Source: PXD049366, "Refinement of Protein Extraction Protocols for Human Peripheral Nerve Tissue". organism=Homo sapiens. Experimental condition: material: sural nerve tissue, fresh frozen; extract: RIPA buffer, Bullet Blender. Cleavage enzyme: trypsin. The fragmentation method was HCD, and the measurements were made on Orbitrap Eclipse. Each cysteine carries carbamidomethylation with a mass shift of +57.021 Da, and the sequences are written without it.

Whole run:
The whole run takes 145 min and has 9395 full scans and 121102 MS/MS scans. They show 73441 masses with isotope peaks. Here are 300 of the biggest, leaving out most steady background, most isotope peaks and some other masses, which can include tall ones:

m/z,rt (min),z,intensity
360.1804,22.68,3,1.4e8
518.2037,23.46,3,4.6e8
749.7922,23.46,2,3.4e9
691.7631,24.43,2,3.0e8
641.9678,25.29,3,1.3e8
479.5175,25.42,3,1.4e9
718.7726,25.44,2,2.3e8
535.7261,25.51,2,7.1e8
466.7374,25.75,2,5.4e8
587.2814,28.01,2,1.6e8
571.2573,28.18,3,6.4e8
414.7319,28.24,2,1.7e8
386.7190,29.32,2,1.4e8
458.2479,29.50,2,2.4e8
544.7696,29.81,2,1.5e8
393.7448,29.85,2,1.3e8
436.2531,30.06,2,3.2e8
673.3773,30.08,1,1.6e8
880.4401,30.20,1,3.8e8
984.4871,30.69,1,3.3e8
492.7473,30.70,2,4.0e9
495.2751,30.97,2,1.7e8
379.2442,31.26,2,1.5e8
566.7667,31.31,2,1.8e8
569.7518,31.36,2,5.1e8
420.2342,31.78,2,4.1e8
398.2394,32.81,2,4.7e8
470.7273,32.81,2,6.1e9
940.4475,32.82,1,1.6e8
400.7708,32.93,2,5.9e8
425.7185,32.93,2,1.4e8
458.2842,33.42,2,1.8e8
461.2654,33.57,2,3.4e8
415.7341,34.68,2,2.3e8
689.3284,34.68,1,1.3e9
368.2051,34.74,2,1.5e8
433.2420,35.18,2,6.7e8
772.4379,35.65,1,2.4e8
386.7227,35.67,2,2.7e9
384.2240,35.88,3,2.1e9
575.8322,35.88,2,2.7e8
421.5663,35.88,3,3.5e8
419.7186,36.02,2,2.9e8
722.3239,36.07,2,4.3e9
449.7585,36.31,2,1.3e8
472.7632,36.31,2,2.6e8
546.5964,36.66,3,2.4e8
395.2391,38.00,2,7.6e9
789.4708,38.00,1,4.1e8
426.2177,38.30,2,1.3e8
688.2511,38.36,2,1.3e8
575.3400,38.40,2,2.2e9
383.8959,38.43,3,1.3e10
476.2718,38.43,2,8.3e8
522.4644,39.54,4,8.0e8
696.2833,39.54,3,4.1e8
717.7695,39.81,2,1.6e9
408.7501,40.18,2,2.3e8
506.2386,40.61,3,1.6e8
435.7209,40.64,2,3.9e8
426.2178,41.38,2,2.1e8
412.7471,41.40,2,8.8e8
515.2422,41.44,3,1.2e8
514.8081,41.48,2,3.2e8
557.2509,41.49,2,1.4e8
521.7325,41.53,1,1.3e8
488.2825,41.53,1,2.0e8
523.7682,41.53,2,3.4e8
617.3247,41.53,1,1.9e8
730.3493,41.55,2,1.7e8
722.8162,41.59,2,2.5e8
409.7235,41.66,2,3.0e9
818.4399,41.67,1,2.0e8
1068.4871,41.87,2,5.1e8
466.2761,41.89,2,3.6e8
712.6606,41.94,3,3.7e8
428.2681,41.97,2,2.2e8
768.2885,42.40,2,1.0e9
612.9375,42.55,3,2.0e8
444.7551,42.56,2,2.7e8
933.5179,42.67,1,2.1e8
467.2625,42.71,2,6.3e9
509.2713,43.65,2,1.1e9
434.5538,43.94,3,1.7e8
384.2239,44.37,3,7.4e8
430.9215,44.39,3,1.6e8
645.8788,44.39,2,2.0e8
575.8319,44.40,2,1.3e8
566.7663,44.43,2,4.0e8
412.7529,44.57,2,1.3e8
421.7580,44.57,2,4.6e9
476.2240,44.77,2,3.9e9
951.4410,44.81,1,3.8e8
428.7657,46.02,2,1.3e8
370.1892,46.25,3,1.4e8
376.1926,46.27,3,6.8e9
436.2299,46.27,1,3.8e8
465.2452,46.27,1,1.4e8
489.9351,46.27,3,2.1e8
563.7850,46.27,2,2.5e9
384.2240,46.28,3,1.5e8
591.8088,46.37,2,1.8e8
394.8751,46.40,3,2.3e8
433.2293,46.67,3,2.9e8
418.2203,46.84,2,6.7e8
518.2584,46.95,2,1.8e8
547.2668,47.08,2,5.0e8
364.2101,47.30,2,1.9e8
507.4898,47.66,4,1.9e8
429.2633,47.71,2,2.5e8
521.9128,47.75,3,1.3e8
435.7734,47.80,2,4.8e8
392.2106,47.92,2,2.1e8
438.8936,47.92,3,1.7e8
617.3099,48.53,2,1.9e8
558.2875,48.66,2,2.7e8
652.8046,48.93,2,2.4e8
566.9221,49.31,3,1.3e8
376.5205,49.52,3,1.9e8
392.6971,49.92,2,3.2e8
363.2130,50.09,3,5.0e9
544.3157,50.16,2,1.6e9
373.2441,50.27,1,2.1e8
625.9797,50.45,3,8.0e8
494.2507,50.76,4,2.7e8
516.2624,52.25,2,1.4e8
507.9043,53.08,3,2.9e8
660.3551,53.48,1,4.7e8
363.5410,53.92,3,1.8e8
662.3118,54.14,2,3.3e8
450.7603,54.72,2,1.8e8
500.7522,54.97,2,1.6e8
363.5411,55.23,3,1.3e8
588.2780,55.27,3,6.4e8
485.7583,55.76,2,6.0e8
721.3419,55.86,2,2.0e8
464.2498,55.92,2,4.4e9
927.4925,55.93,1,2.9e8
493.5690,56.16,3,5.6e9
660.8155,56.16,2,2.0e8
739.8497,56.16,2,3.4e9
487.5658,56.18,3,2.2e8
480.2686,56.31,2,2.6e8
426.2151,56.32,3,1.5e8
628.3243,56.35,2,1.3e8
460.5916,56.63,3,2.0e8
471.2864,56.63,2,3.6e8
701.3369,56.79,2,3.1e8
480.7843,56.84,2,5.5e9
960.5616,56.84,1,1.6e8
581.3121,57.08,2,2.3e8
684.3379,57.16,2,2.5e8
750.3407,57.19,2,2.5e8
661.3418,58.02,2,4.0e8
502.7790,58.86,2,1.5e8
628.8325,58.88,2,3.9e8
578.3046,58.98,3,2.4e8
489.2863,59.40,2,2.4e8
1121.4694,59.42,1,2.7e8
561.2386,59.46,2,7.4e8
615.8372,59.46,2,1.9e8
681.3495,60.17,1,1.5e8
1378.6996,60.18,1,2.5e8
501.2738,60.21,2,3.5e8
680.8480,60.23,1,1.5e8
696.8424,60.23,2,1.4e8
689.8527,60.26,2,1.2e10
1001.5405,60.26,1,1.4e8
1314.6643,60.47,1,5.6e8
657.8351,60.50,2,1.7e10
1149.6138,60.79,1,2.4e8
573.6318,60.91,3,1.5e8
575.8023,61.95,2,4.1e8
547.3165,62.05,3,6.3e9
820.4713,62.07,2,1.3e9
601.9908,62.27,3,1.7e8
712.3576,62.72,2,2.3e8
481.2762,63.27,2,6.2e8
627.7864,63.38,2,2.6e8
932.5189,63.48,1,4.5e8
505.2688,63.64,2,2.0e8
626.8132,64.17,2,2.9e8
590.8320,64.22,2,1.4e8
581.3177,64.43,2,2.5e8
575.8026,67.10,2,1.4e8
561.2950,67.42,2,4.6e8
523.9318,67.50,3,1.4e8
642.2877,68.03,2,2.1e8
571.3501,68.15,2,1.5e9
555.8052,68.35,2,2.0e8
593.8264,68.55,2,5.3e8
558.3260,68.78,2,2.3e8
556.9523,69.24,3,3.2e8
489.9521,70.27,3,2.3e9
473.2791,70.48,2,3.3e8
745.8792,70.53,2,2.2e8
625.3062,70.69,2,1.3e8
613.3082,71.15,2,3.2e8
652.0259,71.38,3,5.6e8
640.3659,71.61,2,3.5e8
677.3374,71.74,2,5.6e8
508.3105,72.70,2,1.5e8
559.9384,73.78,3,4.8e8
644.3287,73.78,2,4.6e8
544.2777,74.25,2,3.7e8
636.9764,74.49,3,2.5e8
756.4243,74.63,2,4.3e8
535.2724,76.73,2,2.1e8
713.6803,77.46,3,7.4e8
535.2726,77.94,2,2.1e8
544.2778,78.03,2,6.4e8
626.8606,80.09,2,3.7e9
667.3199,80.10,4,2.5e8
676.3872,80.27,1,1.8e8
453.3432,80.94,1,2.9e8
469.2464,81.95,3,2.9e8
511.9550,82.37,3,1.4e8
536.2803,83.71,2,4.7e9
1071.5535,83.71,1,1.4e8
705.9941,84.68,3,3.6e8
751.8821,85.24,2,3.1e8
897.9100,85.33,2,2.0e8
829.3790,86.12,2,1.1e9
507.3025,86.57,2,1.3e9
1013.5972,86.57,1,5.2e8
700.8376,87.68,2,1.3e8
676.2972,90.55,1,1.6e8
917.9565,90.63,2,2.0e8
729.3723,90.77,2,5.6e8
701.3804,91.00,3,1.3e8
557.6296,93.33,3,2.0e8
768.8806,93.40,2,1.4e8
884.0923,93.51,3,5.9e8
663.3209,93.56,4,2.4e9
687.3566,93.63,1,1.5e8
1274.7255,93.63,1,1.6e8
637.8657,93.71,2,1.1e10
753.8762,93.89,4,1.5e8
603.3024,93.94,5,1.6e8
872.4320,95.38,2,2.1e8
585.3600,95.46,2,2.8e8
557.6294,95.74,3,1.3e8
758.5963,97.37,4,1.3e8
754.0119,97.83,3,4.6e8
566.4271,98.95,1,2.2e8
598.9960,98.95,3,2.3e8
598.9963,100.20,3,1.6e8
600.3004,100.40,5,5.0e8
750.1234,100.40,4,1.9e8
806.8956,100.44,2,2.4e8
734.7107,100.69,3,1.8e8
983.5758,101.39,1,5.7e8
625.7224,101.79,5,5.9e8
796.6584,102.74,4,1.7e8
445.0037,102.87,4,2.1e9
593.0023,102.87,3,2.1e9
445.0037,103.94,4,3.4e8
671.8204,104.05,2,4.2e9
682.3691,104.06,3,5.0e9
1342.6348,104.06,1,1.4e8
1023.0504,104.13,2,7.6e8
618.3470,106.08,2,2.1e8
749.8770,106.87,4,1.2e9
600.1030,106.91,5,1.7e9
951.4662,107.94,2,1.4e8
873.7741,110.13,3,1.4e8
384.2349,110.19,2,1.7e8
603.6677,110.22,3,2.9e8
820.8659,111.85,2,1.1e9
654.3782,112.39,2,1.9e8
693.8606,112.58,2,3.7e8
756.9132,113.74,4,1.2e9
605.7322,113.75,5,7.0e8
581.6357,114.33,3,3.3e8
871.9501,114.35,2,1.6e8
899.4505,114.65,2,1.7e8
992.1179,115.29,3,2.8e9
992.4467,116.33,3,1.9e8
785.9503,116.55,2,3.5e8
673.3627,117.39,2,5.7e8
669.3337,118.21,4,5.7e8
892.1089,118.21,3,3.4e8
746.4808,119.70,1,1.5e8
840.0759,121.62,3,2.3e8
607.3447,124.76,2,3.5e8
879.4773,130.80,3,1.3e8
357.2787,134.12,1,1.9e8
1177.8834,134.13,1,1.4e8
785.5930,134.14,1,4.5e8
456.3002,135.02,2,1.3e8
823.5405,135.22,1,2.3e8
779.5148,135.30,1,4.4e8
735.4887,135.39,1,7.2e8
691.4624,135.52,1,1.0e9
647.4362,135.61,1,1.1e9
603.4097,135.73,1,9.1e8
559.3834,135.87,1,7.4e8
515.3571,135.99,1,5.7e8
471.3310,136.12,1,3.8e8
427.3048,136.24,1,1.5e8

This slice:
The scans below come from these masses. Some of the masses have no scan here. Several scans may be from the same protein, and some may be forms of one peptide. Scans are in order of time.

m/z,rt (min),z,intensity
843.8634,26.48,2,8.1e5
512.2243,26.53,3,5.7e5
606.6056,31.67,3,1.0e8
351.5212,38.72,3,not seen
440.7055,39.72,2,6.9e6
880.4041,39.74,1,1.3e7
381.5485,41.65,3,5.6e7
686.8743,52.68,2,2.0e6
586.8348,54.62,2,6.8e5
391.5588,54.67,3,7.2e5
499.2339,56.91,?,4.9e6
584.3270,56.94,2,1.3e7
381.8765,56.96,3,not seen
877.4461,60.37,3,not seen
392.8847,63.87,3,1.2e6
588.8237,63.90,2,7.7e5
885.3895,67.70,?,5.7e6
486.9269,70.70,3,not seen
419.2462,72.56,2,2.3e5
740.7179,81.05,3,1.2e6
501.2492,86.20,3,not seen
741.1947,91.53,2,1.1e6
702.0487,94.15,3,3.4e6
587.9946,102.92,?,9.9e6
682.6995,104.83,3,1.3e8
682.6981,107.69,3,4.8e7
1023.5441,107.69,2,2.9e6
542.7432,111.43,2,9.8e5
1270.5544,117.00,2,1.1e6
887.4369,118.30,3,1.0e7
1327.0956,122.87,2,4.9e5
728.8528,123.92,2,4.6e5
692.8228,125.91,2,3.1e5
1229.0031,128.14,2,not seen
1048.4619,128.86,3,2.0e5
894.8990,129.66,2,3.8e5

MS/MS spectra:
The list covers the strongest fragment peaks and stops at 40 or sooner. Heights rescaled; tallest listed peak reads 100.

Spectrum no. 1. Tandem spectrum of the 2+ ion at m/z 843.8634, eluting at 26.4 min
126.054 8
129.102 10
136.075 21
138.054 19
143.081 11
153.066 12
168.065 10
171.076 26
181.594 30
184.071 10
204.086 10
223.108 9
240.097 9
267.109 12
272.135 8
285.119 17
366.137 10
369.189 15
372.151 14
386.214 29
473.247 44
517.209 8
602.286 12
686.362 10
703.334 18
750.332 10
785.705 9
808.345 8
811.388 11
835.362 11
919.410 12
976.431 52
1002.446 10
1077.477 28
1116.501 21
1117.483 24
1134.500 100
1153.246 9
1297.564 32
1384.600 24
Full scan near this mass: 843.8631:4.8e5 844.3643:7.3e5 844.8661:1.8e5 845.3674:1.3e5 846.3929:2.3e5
Candidate sequences:
1. GGSTSYGTGSETESPRN (99%)
From: Fibrinogen alpha chain (FGA, P02671)
Annotated peaks:
m/z 386.214: y3
m/z 473.247: y4
m/z 602.286: y5
m/z 703.334: y6
m/z 919.410: y8
m/z 976.431: y9
m/z 1077.477: y10
m/z 1134.500: y11
m/z 1297.564: y12
m/z 1384.600: y13
m/z 272.135: y2-NH3
m/z 369.189: y3-NH3
m/z 1117.483: y11-NH3
m/z 184.071: b3-H2O
m/z 285.119: b4-H2O
m/z 372.151: b5-H2O
m/z 136.075: imm(Y)

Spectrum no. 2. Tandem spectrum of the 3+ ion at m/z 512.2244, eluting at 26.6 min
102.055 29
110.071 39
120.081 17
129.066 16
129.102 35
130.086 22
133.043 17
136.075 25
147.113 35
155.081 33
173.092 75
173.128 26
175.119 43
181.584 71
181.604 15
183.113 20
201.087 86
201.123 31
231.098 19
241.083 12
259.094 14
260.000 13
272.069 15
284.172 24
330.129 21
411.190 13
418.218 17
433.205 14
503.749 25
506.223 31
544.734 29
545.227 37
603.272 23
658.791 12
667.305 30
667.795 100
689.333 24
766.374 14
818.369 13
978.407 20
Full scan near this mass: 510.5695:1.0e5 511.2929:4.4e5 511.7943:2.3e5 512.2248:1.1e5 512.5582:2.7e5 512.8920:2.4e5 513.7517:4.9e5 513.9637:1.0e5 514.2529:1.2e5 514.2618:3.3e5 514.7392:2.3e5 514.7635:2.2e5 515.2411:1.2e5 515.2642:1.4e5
Candidate sequences:
1. AEEVQCEGNSFHK (99%)
From: Cysteine and glycine-rich protein 1 (CSRP1, P21291)
Annotated peaks:
m/z 147.113: y1
m/z 284.172: y2
m/z 689.333: y6
m/z 978.407: y8
m/z 603.272: y10^2
m/z 667.795: y11^2
m/z 201.087: b2
m/z 330.129: b3
m/z 129.102: y1-H2O
m/z 130.086: y1-NH3
m/z 544.734: y9-H2O^2
m/z 545.227: y9-NH3^2
m/z 658.791: y11-H2O^2
m/z 411.190: b4-H2O
m/z 173.092: a2
m/z 506.223: precursor-H2O^3
m/z 231.098: EE-CO internal
m/z 241.083: EE-H2O internal
m/z 259.094: EE internal
m/z 102.055: imm(E)
m/z 110.071: imm(H)
m/z 120.081: imm(F)
m/z 133.043: imm(C(cam))

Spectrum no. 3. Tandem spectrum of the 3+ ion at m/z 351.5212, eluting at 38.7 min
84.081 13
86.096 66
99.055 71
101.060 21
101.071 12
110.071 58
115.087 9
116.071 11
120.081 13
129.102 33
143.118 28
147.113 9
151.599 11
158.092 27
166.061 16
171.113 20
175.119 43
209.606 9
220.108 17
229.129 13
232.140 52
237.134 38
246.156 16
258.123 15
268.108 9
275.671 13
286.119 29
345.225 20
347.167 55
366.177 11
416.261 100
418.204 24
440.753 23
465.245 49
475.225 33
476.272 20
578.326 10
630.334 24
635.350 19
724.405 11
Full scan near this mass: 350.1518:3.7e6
Candidate sequences:
1. VHIDIGADGR (99%)
From: Heterogeneous nuclear ribonucleoprotein H3 (HNRNPH3, P31942)
Annotated peaks:
m/z 175.119: y1
m/z 232.140: y2
m/z 347.167: y3
m/z 418.204: y4
m/z 209.606: y4^2
m/z 475.225: y5
m/z 237.134: b2
m/z 465.245: b4
m/z 578.326: b5
m/z 635.350: b6
m/z 158.092: y1-NH3
m/z 143.118: IG-CO internal
m/z 171.113: IG internal
m/z 366.177: HID internal
m/z 86.096: imm(L/I)
m/z 110.071: imm(H)

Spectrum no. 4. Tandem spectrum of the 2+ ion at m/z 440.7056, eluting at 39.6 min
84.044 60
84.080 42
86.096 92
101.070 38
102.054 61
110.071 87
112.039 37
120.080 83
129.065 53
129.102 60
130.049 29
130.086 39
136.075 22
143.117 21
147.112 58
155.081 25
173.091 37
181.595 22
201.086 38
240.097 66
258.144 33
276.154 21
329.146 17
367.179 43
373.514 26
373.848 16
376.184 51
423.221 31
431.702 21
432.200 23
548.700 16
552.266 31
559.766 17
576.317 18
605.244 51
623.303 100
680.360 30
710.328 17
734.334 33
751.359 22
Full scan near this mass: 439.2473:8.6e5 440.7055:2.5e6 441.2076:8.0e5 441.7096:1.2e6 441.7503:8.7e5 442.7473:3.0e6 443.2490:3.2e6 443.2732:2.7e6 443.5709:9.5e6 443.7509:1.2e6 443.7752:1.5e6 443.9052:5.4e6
Candidate sequences:
1. (ac)-SQAEFEK (99%)
From: Acyl-CoA-binding protein (DBI, P07108)
Annotated peaks:
m/z 147.112: y1
m/z 276.154: y2
m/z 423.221: y3
m/z 552.266: y4
m/z 623.303: y5
m/z 751.359: y6
m/z 376.184: y6^2
m/z 130.049: b1
m/z 329.146: b3
m/z 129.102: y1-H2O
m/z 130.086: y1-NH3
m/z 258.144: y2-H2O
m/z 734.334: y6-NH3
m/z 367.179: y6-H2O^2
m/z 240.097: b2-H2O
m/z 102.054: a1
m/z 431.702: precursor-H2O^2
m/z 173.091: AE-CO internal
m/z 201.086: AE internal
m/z 84.044: imm(E-H2O)
m/z 84.080: imm(K-NH3)
m/z 101.070: imm(Q)
m/z 120.080: imm(F)
m/z 432.200: precursor-H2O^2+i

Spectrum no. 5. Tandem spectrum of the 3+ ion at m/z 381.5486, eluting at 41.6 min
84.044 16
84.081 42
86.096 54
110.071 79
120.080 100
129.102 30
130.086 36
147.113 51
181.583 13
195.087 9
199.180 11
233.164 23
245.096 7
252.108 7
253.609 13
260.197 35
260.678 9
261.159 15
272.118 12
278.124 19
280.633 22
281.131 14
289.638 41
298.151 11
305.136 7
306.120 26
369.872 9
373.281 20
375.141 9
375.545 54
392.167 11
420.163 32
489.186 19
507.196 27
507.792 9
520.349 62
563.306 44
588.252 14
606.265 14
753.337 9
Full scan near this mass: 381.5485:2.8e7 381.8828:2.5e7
Candidate sequences:
1. QGHNSVFLIK (99%)
From: Hemopexin (HPX, P02790)
Annotated peaks:
m/z 147.113: y1
m/z 260.197: y2
m/z 373.281: y3
m/z 520.349: y4
m/z 260.678: y4^2
m/z 507.792: y9^2
m/z 129.102: y1-H2O
m/z 130.086: y1-NH3
m/z 305.136: b3-H2O
m/z 306.120: b3-NH3
m/z 420.163: b4-NH3
m/z 507.196: b5-NH3
m/z 253.609: b5-H2O^2
m/z 606.265: b6-NH3
m/z 753.337: b7-NH3
m/z 375.545: precursor-H2O^3
m/z 195.087: GH internal
m/z 233.164: FL-CO internal
m/z 252.108: HN internal
m/z 261.159: FL internal
m/z 84.044: imm(Q-NH3)
m/z 84.081: imm(K-NH3)
m/z 86.096: imm(L/I)
m/z 110.071: imm(H)
m/z 120.080: imm(F)

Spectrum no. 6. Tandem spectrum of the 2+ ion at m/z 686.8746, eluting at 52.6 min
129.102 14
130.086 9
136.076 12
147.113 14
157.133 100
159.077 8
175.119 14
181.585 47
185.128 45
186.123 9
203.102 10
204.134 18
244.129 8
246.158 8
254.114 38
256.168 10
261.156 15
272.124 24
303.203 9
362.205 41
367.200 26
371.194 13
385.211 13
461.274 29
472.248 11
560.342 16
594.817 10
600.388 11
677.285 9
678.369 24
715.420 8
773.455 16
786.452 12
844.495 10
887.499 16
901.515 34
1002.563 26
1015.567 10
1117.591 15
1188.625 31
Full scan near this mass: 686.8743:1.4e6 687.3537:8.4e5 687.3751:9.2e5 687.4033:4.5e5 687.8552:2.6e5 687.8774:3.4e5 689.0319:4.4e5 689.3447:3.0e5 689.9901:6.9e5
Candidate sequences:
1. AIADTGANVVVTGGK (99%)
From: T-complex protein 1 subunit theta (CCT8, P50990)
Annotated peaks:
m/z 147.113: y1
m/z 204.134: y2
m/z 261.156: y3
m/z 362.205: y4
m/z 461.274: y5
m/z 560.342: y6
m/z 773.455: y8
m/z 844.495: y9
m/z 901.515: y10
m/z 1002.563: y11
m/z 1117.591: y12
m/z 1188.625: y13
m/z 594.817: y13^2
m/z 185.128: b2
m/z 256.168: b3
m/z 371.194: b4
m/z 129.102: y1-H2O
m/z 130.086: y1-NH3
m/z 186.123: y2-H2O
m/z 244.129: y3-NH3
m/z 157.133: a2
m/z 678.369: precursor-NH3^2
m/z 159.077: TG internal

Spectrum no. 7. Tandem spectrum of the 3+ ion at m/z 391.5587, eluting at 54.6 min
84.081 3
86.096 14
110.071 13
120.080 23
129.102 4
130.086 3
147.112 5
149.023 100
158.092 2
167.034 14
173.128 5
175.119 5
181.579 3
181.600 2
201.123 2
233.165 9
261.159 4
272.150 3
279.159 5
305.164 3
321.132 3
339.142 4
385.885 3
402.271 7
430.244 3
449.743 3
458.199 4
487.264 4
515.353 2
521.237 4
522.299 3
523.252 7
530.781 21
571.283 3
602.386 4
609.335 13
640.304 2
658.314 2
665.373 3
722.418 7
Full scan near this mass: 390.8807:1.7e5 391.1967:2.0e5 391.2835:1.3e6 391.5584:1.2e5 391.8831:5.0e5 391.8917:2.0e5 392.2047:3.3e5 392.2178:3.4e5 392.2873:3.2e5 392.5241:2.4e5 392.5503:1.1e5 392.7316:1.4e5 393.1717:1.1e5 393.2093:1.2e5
Candidate sequences:
1. ERN(deam)GLSLAALK (90%)
From: Histone H1.5 (H1-5, P16401)
Annotated peaks:
m/z 147.112: y1
m/z 402.271: y4
m/z 515.353: y5
m/z 602.386: y6
m/z 458.199: b4
m/z 571.283: b5
m/z 658.314: b6
m/z 129.102: y1-H2O
m/z 130.086: y1-NH3
m/z 640.304: b6-H2O
m/z 385.885: precursor-NH3^3
m/z 84.081: imm(K-NH3)
m/z 86.096: imm(L/I)

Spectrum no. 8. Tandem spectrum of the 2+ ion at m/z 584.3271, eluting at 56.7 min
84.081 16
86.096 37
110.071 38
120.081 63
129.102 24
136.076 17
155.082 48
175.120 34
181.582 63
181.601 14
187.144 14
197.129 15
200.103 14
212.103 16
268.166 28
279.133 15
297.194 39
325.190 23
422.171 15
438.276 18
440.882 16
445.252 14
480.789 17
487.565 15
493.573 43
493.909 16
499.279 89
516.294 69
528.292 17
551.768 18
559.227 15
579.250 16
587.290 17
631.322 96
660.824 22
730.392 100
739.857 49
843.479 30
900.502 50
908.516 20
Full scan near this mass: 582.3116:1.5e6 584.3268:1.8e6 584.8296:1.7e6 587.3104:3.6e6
Candidate sequences:
1. LGPGLVDAAQAR (99%)
From: Amine oxidase [copper-containing] 3 (AOC3, Q16853)
Annotated peaks:
m/z 175.120: y1
m/z 445.252: y4
m/z 516.294: y5
m/z 631.322: y6
m/z 730.392: y7
m/z 843.479: y8
m/z 900.502: y9
m/z 499.279: y10^2
m/z 268.166: b3
m/z 325.190: b4
m/z 438.276: b5
m/z 297.194: a4
m/z 155.082: GP internal
m/z 200.103: AQ internal
m/z 212.103: GPG internal
m/z 86.096: imm(L/I)

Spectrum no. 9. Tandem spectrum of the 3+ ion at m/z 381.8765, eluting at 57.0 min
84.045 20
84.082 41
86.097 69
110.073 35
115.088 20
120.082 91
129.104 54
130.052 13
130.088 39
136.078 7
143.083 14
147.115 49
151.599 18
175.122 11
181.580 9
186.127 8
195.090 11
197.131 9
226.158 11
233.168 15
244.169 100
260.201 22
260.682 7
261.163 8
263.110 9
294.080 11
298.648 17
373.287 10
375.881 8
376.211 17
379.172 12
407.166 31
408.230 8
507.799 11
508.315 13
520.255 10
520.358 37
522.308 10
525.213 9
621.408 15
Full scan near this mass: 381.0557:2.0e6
Against scan 5, the neutral mass is about 0.98 Da heavier. Recurring here: scan 5's y1, y2, y3, y4, y4^2 and y9^2.
Candidate sequences:
1. Q(deam)GHNSVFLIK (65%)
2. QGHN(deam)SVFLIK (35%)
Positional isomers that this scan does not fully resolve.
From: Hemopexin (HPX, P02790)
Annotated peaks (best match):
m/z 147.115: y1
m/z 260.201: y2
m/z 373.287: y3
m/z 520.358: y4
m/z 260.682: y4^2
m/z 507.799: y9^2
m/z 525.213: b5
m/z 263.110: b5^2
m/z 129.104: y1-H2O
m/z 130.088: y1-NH3
m/z 375.881: precursor-H2O^3
m/z 376.211: precursor-NH3^3
m/z 195.090: GH internal
m/z 233.168: FL-CO internal
m/z 261.163: FL internal
m/z 84.082: imm(K-NH3)
m/z 86.097: imm(L/I)
m/z 110.073: imm(H)
m/z 120.082: imm(F)

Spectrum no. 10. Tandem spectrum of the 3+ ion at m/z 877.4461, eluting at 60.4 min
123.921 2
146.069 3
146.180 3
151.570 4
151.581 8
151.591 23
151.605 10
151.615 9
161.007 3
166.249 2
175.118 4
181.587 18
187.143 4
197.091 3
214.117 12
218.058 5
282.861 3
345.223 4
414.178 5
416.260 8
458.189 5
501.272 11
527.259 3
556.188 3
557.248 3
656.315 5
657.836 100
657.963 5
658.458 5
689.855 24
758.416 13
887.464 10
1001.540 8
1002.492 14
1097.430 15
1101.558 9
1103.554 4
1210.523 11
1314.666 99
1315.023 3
Candidate sequences:
1. ITEYQHEARTLLMENAERVGNR (35%)
2. anything else (65%)
Annotated peaks:
m/z 175.118: y1
m/z 187.143: a2

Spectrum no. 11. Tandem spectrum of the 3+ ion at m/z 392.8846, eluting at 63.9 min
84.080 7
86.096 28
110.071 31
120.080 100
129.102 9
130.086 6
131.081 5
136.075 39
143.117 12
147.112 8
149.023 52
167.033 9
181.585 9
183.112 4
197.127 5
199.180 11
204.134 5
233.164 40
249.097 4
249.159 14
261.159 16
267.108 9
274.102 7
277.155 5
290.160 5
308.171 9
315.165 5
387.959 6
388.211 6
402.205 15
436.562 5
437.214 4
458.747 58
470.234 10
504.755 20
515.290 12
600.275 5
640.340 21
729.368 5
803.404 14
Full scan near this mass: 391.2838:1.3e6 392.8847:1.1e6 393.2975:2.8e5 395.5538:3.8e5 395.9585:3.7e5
Candidate sequences:
1. FLLYGLHEGK (99%)
From: Tenascin-X (TNXB, P22105) (or a close relative)
Annotated peaks:
m/z 147.112: y1
m/z 204.134: y2
m/z 470.234: y4
m/z 640.340: y6
m/z 803.404: y7
m/z 402.205: y7^2
m/z 458.747: y8^2
m/z 515.290: y9^2
m/z 261.159: b2
m/z 129.102: y1-H2O
m/z 130.086: y1-NH3
m/z 315.165: y3-H2O
m/z 233.164: a2
m/z 249.097: HE-H2O internal
m/z 249.159: LY-CO internal
m/z 267.108: HE internal
m/z 277.155: LY internal
m/z 308.171: GLH internal
m/z 437.214: GLHE internal
m/z 84.080: imm(K-NH3)
m/z 86.096: imm(L/I)
m/z 110.071: imm(H)
m/z 120.080: imm(F)
m/z 136.075: imm(Y)

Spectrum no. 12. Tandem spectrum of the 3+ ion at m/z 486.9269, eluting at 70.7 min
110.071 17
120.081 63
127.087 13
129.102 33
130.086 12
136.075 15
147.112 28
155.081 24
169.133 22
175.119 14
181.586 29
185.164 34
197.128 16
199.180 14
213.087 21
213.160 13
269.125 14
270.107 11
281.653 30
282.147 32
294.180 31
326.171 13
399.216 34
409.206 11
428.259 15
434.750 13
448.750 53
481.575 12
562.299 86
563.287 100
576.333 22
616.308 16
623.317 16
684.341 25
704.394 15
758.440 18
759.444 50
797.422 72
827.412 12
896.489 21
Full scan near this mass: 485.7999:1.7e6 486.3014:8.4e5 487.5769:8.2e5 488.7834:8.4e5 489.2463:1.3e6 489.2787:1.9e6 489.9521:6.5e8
Candidate sequences:
1. M(ox)KPVPDLVPGN(deam)FK (45%)
2. MKP(ox)VPDLVPGN(deam)FK (25%)
3. MKPVP(ox)DLVPGN(deam)FK (25%)
Positional isomers that this scan does not fully resolve.
From: Fibrinogen alpha chain (FGA, P02671)
Annotated peaks (best match):
m/z 147.112: y1
m/z 294.180: y2
m/z 409.206: y3
m/z 563.287: y5
m/z 282.147: y5^2
m/z 684.341: b6
m/z 797.422: b7
m/z 399.216: b7^2
m/z 896.489: b8
m/z 448.750: b8^2
m/z 129.102: y1-H2O
m/z 130.086: y1-NH3
m/z 127.087: PG-CO internal
m/z 155.081: PG internal
m/z 169.133: PV-CO internal
m/z 185.164: LV-CO internal
m/z 197.128: PV internal
m/z 213.087: PD internal
m/z 213.160: LV internal
m/z 270.107: PGN(deam) internal
m/z 326.171: PDL internal
m/z 120.081: imm(F)

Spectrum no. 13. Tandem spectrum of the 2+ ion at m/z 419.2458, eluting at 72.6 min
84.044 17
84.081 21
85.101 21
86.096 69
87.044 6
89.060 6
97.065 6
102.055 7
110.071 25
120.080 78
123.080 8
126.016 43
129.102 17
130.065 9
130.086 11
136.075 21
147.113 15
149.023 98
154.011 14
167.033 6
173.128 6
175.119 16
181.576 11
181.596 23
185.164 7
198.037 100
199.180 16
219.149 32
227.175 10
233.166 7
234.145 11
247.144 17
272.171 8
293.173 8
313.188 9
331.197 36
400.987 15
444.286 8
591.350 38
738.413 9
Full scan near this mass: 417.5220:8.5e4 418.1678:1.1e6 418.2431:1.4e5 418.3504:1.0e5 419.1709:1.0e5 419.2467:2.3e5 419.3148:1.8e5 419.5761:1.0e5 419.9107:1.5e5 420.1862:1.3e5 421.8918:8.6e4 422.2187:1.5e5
Candidate sequences:
1. VFFLPSK (99%)
From: Plexin-B2 (PLXNB2, O15031)
Annotated peaks:
m/z 147.113: y1
m/z 234.145: y2
m/z 331.197: y3
m/z 444.286: y4
m/z 591.350: y5
m/z 738.413: y6
m/z 247.144: b2
m/z 129.102: y1-H2O
m/z 130.086: y1-NH3
m/z 313.188: y3-H2O
m/z 219.149: a2
m/z 84.081: imm(K-NH3)
m/z 86.096: imm(L/I)
m/z 120.080: imm(F)

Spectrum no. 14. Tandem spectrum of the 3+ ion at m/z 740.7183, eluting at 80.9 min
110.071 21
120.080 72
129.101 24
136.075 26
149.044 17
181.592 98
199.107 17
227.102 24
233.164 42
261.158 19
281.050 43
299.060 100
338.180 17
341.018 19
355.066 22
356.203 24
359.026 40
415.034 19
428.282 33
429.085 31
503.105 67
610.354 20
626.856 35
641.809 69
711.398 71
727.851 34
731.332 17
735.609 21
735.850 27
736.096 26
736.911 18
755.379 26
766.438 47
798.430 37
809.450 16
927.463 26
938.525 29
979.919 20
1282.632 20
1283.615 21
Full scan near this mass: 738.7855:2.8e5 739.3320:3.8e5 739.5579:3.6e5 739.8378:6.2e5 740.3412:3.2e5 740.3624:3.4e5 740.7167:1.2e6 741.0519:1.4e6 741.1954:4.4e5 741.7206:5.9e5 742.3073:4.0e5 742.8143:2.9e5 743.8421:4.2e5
Candidate sequences:
1. VGPVSAVGVTAPEEESPDAPLAK (90%)
From: Tenascin-X (TNXB, P22105)
Annotated peaks:
m/z 428.282: y4
m/z 711.398: y7
m/z 356.203: y7^2
m/z 798.430: y8
m/z 927.463: y9
m/z 641.809: y12^2
m/z 727.851: y14^2
m/z 610.354: b7
m/z 766.438: b9
m/z 938.525: b11
m/z 129.101: a2

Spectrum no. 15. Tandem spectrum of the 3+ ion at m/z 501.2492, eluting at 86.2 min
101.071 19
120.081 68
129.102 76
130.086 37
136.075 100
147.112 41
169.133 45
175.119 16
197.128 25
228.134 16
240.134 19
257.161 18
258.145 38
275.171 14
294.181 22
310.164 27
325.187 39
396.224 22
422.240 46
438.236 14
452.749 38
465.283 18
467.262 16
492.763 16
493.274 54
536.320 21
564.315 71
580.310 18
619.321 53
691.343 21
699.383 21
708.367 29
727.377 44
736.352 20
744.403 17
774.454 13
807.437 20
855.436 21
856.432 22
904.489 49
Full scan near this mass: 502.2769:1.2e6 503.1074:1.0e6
Candidate sequences:
1. SKIEDYFPEFAR (90%)
From: Guanine nucleotide-binding protein G(s) subunit alpha isoforms short (GNAS, P63092)
Annotated peaks:
m/z 175.119: y1
m/z 619.321: y5
m/z 310.164: y5^2
m/z 736.352: b6
m/z 120.081: imm(F)
m/z 136.075: imm(Y)

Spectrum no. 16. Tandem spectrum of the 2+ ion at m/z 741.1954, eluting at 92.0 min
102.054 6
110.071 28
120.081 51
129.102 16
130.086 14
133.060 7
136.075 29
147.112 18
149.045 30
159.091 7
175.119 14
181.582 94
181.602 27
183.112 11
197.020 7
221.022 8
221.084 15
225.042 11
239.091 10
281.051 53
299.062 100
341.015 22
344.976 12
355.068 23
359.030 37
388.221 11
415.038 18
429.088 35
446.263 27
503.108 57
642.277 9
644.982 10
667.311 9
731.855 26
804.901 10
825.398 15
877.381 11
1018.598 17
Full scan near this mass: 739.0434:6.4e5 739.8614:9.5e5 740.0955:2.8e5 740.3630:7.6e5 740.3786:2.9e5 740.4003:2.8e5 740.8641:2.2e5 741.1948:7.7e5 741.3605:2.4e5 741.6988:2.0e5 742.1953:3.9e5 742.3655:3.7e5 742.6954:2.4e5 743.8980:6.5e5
Candidate sequences: no reliable match

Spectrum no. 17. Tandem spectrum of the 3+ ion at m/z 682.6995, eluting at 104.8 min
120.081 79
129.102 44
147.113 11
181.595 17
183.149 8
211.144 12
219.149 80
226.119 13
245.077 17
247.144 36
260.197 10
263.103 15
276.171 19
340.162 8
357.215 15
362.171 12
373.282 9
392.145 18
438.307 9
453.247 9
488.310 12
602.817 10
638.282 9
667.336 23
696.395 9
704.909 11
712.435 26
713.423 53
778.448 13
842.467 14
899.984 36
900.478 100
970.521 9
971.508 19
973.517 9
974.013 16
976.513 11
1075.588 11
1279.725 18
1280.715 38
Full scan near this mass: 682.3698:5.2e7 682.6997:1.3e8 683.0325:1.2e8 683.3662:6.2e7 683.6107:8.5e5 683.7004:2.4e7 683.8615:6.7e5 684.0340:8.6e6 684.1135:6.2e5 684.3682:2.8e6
Candidate sequences:
1. VFDEFKPLVEEPQNLIK at M+1 (90%)
From: Albumin (ALB, P02768)
Annotated peaks:
m/z 147.113: y1
m/z 260.197: y2
m/z 373.282: y3
m/z 712.435: y6
m/z 970.521: y8
m/z 1279.725: y11
m/z 842.467: y14^2
m/z 899.984: y15^2
m/z 973.517: y16^2
m/z 247.144: b2
m/z 362.171: b3
m/z 638.282: b5
m/z 976.513: b8
m/z 1075.588: b9
m/z 602.817: b10^2
m/z 667.336: b11^2
m/z 129.102: y1-H2O
m/z 219.149: a2
m/z 183.149: PL-CO internal
m/z 211.144: PL internal
m/z 226.119: PQ internal
m/z 245.077: DE internal
m/z 263.103: FD internal
m/z 276.171: FK internal
m/z 340.162: PQN internal
m/z 392.145: FDE internal
m/z 438.307: KPLV internal
m/z 453.247: PQNL internal
m/z 120.081: imm(F)
m/z 900.478: y15^2+i
m/z 974.013: y16^2+i

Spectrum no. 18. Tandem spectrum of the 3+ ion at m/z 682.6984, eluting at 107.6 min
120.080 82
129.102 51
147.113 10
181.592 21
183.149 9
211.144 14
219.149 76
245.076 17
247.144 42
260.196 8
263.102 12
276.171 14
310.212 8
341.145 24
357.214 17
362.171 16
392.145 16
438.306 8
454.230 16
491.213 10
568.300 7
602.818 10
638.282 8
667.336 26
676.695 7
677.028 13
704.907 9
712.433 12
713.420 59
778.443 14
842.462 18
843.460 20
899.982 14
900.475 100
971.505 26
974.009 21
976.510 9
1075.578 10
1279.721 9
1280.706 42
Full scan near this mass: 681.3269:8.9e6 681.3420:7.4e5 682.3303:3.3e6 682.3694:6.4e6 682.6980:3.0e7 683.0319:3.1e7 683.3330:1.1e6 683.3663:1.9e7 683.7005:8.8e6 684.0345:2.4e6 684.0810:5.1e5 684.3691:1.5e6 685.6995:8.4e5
Candidate sequences:
1. VFDEFKPLVEEPQNLIK at M+1 (90%)
From: Albumin (ALB, P02768)
Annotated peaks:
m/z 147.113: y1
m/z 260.196: y2
m/z 712.433: y6
m/z 1279.721: y11
m/z 842.462: y14^2
m/z 899.982: y15^2
m/z 247.144: b2
m/z 362.171: b3
m/z 491.213: b4
m/z 638.282: b5
m/z 976.510: b8
m/z 1075.578: b9
m/z 602.818: b10^2
m/z 667.336: b11^2
m/z 129.102: y1-H2O
m/z 219.149: a2
m/z 676.695: precursor-NH3^3
m/z 183.149: PL-CO internal
m/z 211.144: PL internal
m/z 245.076: DE internal
m/z 263.102: FD internal
m/z 276.171: FK internal
m/z 310.212: PLV internal
m/z 392.145: FDE internal
m/z 438.306: KPLV internal
m/z 568.300: PLVEE internal
m/z 120.080: imm(F)
m/z 677.028: precursor-NH3^3+i

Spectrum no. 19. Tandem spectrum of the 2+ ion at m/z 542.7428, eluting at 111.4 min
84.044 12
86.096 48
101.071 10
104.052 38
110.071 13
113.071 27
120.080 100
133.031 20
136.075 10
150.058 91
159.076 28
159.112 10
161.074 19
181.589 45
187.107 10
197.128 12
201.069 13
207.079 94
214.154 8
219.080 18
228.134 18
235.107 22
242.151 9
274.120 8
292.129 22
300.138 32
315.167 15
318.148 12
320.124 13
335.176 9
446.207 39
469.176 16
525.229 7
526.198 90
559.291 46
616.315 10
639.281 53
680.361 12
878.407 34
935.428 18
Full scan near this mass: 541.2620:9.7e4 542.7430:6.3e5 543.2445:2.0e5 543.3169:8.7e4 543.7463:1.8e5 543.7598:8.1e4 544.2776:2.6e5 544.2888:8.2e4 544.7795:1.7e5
Candidate sequences:
1. MSVQLGN(deam)FGM (95%)
From: Asporin (ASPN, Q9BXN1)
Annotated peaks:
m/z 150.058: y1
m/z 207.079: y2
m/z 469.176: y4
m/z 526.198: y5
m/z 639.281: y6
m/z 219.080: b2
m/z 318.148: b3
m/z 446.207: b4
m/z 559.291: b5
m/z 616.315: b6
m/z 878.407: b8
m/z 935.428: b9
m/z 201.069: b2-H2O
m/z 300.138: b3-H2O
m/z 159.112: SV-CO internal
m/z 187.107: SV internal
m/z 214.154: QL-CO internal
m/z 228.134: VQ internal
m/z 242.151: QL internal
m/z 315.167: SVQ internal
m/z 320.124: GN(deam)F internal
m/z 84.044: imm(Q-NH3)
m/z 86.096: imm(L/I)
m/z 101.071: imm(Q)
m/z 104.052: imm(M)
m/z 120.080: imm(F)

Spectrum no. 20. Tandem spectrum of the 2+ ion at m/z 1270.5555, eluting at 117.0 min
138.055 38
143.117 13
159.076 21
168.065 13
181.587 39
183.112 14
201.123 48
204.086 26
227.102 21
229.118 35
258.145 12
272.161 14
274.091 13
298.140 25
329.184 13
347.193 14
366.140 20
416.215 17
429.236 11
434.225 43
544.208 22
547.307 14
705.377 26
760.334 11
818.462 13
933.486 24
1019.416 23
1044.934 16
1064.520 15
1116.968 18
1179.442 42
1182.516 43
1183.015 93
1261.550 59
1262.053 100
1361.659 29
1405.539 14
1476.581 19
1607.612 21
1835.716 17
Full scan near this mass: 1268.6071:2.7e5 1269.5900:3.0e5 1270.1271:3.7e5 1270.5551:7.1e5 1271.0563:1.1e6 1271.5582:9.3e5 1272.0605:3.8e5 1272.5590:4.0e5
Candidate sequences:
1. EVVTSEDGSDCPEAMDLGTLSGIGT (99%)
From: Fibrinogen alpha chain (FGA, P02671)
Annotated peaks:
m/z 347.193: y4
m/z 434.225: y5
m/z 547.307: y6
m/z 705.377: y8
m/z 818.462: y9
m/z 933.486: y10
m/z 1064.520: y11
m/z 1361.659: y14
m/z 229.118: b2
m/z 429.236: b4
m/z 760.334: b7
m/z 1019.416: b10
m/z 1179.442: b11
m/z 1405.539: b13
m/z 1476.581: b14
m/z 1607.612: b15
m/z 1835.716: b17
m/z 159.076: y2-H2O
m/z 272.161: y3-H2O
m/z 329.184: y4-H2O
m/z 416.215: y5-H2O
m/z 201.123: a2
m/z 1261.550: precursor-H2O^2
m/z 1262.053: precursor-NH3^2
m/z 227.102: PE internal
m/z 258.145: LSG internal
m/z 298.140: PEA internal
m/z 544.208: PEAMD internal

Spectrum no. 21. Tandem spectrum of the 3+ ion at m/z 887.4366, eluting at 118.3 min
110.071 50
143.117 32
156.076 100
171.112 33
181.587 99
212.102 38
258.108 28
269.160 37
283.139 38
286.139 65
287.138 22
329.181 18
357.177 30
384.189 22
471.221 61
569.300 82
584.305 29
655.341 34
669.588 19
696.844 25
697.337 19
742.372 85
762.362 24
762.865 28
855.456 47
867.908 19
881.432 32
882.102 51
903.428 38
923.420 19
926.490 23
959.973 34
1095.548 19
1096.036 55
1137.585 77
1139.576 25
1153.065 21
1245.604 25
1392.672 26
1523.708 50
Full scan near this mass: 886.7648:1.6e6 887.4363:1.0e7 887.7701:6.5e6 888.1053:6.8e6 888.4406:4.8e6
Candidate sequences:
1. GLNGGVSQVANEM(ox)NHLPAHSQSLQR (60%)
2. anything else (40%)
From: Nuclear body protein SP140-like protein (SP140L, Q9H930), if the peptide is right
Annotated peaks:
m/z 855.456: y7
m/z 926.490: y8
m/z 1245.604: y23^2
m/z 171.112: b2
m/z 867.908: b17^2
m/z 903.428: b18^2
m/z 143.117: a2
m/z 881.432: precursor-H2O^3
m/z 110.071: imm(H)

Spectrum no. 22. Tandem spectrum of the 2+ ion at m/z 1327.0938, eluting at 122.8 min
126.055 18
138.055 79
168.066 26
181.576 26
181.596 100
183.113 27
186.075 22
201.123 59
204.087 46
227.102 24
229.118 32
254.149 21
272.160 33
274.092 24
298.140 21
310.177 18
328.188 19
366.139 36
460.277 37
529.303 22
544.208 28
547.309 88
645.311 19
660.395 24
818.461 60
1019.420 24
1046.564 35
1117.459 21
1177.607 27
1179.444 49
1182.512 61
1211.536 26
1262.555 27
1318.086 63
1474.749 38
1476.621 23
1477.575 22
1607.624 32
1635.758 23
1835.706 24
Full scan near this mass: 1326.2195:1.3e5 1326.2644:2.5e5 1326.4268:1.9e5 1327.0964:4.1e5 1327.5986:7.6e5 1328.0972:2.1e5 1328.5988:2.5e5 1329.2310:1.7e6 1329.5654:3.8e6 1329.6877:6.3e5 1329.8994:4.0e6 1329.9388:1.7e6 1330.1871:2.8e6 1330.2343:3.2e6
Against scan 20, the neutral mass is about 113.08 Da heavier. The peaks in common include that scan's b2, b10, b11, b15 and b17. Shifted by that mass: scan 20's y4 to 460.277 (y5 here), y5 to 547.309 (y6 here), y6 to 660.395 (y7 here), y8 to 818.461 (y9 here), y10 to 1046.564 (y11 here).
Candidate sequences:
1. EVVTSEDGSDCPEAMDLGTLSGIGTL (90%)
From: Fibrinogen alpha chain (FGA, P02671)
Annotated peaks:
m/z 460.277: y5
m/z 547.309: y6
m/z 660.395: y7
m/z 818.461: y9
m/z 1046.564: y11
m/z 1177.607: y12
m/z 1474.749: y15
m/z 229.118: b2
m/z 328.188: b3
m/z 645.311: b6
m/z 1019.420: b10
m/z 1179.444: b11
m/z 1607.624: b15
m/z 1835.706: b17
m/z 272.160: y3-H2O
m/z 529.303: y6-H2O
m/z 310.177: b3-H2O
m/z 201.123: a2
m/z 1318.086: precursor-H2O^2
m/z 227.102: PE internal
m/z 298.140: PEA internal
m/z 544.208: PEAMD internal

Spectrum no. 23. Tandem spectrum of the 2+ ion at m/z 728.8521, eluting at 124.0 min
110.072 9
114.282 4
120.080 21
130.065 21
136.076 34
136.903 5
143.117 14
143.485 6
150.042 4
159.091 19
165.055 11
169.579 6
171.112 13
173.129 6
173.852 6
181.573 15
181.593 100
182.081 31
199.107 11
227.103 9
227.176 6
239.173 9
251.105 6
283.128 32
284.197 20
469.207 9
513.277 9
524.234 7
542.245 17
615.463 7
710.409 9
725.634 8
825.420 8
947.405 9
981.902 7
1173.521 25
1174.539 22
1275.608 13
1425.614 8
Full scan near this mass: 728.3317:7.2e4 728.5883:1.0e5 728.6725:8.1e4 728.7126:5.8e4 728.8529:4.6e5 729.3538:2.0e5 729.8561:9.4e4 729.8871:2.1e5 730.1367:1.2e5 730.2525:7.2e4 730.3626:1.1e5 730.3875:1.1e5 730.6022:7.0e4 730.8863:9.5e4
Candidate sequences:
1. GLLPESLDYWTY (99%)
From: Carbonic anhydrase 2 (CA2, P00918)
Annotated peaks:
m/z 182.081: y1
m/z 283.128: y2
m/z 469.207: y3
m/z 947.405: y7
m/z 1173.521: y9
m/z 171.112: b2
m/z 284.197: b3
m/z 710.409: b7
m/z 1275.608: b11
m/z 143.117: a2
m/z 199.107: PE-CO internal
m/z 227.103: PE internal
m/z 227.176: LL internal
m/z 542.245: PESLD internal
m/z 136.076: imm(Y)
m/z 159.091: imm(W)

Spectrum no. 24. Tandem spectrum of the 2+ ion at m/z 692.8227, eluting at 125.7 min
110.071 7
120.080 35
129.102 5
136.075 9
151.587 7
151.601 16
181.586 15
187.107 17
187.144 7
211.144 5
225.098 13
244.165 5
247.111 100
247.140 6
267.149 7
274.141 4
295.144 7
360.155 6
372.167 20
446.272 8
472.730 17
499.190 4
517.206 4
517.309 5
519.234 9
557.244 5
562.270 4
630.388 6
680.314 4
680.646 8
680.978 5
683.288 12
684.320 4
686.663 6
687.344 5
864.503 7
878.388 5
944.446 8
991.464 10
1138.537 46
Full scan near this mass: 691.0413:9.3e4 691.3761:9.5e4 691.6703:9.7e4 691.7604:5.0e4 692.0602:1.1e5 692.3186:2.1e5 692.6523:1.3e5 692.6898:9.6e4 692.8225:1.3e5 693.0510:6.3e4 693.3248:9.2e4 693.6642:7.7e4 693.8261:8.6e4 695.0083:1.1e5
Candidate sequences:
1. SHFFPFDLFPM (99%)
From: Asporin (ASPN, Q9BXN1)
Annotated peaks:
m/z 247.111: y2
m/z 225.098: b2
m/z 372.167: b3
m/z 519.234: b4
m/z 878.388: b7
m/z 991.464: b8
m/z 1138.537: b9
m/z 267.149: FF-CO internal
m/z 295.144: FF internal
m/z 360.155: PFD internal
m/z 110.071: imm(H)
m/z 120.080: imm(F)

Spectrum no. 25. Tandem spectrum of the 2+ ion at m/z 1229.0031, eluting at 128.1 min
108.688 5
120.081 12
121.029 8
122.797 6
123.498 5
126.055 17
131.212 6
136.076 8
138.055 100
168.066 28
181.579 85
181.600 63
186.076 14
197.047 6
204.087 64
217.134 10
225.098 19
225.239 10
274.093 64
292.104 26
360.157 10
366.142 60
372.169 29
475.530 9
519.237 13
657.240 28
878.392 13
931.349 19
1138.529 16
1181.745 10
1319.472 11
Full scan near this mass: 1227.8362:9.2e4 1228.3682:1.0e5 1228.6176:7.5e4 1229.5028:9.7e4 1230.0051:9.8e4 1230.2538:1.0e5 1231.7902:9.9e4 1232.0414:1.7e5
Relative to scan 24, this peptide measures about 1072.36 Da heavier. The peaks in common include scan 24's b2, b3, b4, b7 and b9. Moved by the same mass: scan 24's y2 to 1319.472 (y10 here).
Candidate sequences:
1. SHFFPFDLFPMCPFGCQCY (90%)
From: Asporin (ASPN, Q9BXN1)
Annotated peaks:
m/z 931.349: y7
m/z 1319.472: y10
m/z 225.098: b2
m/z 372.169: b3
m/z 519.237: b4
m/z 878.392: b7
m/z 1138.529: b9
m/z 120.081: imm(F)
m/z 136.076: imm(Y)

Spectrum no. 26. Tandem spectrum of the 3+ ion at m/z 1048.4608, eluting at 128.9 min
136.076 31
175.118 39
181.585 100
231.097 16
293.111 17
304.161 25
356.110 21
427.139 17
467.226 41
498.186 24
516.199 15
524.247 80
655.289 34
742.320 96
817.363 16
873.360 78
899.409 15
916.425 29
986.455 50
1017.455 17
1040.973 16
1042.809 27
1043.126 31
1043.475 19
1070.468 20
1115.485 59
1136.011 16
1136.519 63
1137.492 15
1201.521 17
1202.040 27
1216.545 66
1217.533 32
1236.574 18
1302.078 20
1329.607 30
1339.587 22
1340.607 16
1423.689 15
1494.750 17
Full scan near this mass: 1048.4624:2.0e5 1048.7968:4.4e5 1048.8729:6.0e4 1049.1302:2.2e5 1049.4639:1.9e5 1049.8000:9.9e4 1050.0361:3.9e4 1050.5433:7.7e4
Candidate sequences:
1. EEDAASTLVTGSEYETMLTEIMSMGYER (99%)
From: UV excision repair protein RAD23 homolog A (RAD23A, P54725)
Annotated peaks:
m/z 175.118: y1
m/z 304.161: y2
m/z 467.226: y3
m/z 524.247: y4
m/z 655.289: y5
m/z 742.320: y6
m/z 873.360: y7
m/z 986.455: y8
m/z 1115.485: y9
m/z 1216.545: y10
m/z 1329.607: y11
m/z 516.199: b5
m/z 817.363: b8
m/z 916.425: b9
m/z 1017.455: b10
m/z 356.110: b3-H2O
m/z 427.139: b4-H2O
m/z 498.186: b5-H2O
m/z 231.097: a2
m/z 293.111: EY internal
m/z 136.076: imm(Y)

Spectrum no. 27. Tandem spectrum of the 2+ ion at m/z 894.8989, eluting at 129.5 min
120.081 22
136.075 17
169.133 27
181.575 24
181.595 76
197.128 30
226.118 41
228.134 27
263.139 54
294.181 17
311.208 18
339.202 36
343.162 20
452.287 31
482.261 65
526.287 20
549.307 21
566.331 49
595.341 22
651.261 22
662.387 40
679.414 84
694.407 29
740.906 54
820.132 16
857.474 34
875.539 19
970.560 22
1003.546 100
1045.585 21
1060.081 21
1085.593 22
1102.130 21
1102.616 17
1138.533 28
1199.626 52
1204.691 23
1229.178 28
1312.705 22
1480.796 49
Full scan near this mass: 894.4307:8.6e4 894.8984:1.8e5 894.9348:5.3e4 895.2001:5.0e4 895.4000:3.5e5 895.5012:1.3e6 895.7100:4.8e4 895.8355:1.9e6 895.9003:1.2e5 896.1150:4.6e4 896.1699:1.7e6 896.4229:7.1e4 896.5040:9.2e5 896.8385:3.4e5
Candidate sequences:
1. SHFFPFDLFPMCPF (50%)
2. anything else (50%)
From: Asporin (ASPN, Q9BXN1), if the peptide is right
Annotated peaks:
m/z 263.139: y2
m/z 651.261: y5
m/z 1138.533: b9
m/z 120.081: imm(F)

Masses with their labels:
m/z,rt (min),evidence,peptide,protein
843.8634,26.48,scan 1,GGSTSYGTGSETESPRN,FGA
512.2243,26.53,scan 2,AEEVQCEGNSFHK,CSRP1
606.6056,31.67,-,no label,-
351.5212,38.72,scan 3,VHIDIGADGR,HNRNPH3
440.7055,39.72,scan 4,(ac)-SQAEFEK,DBI
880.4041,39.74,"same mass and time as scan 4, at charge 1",(ac)-SQAEFEK,DBI
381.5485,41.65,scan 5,QGHNSVFLIK,HPX
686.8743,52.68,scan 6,AIADTGANVVVTGGK,CCT8
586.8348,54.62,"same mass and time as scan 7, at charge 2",ERN(deam)GLSLAALK,H1-5
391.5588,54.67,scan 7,ERN(deam)GLSLAALK,H1-5
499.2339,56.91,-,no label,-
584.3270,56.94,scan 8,LGPGLVDAAQAR,AOC3
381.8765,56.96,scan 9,Q(deam)GHNSVFLIK (site uncertain),HPX
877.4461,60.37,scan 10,ITEYQHEARTLLMENAERVGNR (only a guess),-
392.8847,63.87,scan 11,FLLYGLHEGK,TNXB (or a close relative)
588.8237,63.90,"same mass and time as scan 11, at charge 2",FLLYGLHEGK,TNXB (or a close relative)
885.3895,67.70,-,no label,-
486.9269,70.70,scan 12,M(ox)KPVPDLVPGN(deam)FK (site uncertain),FGA
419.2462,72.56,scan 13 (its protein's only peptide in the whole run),VFFLPSK,PLXNB2 (rests on one peptide)
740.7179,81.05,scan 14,VGPVSAVGVTAPEEESPDAPLAK,TNXB
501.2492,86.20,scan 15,SKIEDYFPEFAR,GNAS
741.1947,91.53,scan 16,no label,-
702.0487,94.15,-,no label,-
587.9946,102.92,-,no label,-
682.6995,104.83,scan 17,VFDEFKPLVEEPQNLIK at M+1,ALB
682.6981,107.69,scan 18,VFDEFKPLVEEPQNLIK at M+1,ALB
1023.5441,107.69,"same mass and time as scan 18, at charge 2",VFDEFKPLVEEPQNLIK at M+1,ALB
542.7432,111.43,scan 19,MSVQLGN(deam)FGM,ASPN
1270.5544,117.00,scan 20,EVVTSEDGSDCPEAMDLGTLSGIGT,FGA
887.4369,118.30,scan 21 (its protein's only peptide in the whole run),GLNGGVSQVANEM(ox)NHLPAHSQSLQR (uncertain),"SP140L, if the peptide is right (rests on one peptide)"
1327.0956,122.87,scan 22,EVVTSEDGSDCPEAMDLGTLSGIGTL,FGA
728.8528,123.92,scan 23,GLLPESLDYWTY,CA2
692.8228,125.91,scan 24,SHFFPFDLFPM,ASPN
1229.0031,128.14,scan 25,SHFFPFDLFPMCPFGCQCY,ASPN
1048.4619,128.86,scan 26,EEDAASTLVTGSEYETMLTEIMSMGYER,RAD23A
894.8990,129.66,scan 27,SHFFPFDLFPMCPF (only a guess),"ASPN, if the peptide is right"

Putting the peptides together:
- Scans 1, 12, 20 and 22: 4 peptides of Fibrinogen alpha chain (FGA, P02671). These scans cover residues 226-238, 272-288 and 481-506 of its 866 residues.
- Scans 11 and 14: 2 peptides of Tenascin-X (TNXB, P22105). These scans cover residues 2172-2194 and 3622-3631 of its 4244 residues. 1 of the peptides could also come from a close relative.
- Scans 19, 24 and 25: 3 peptides of Asporin (ASPN, Q9BXN1). These scans cover residues 64-82 and 371-380 of its 380 residues. Scan 27 may belong here too.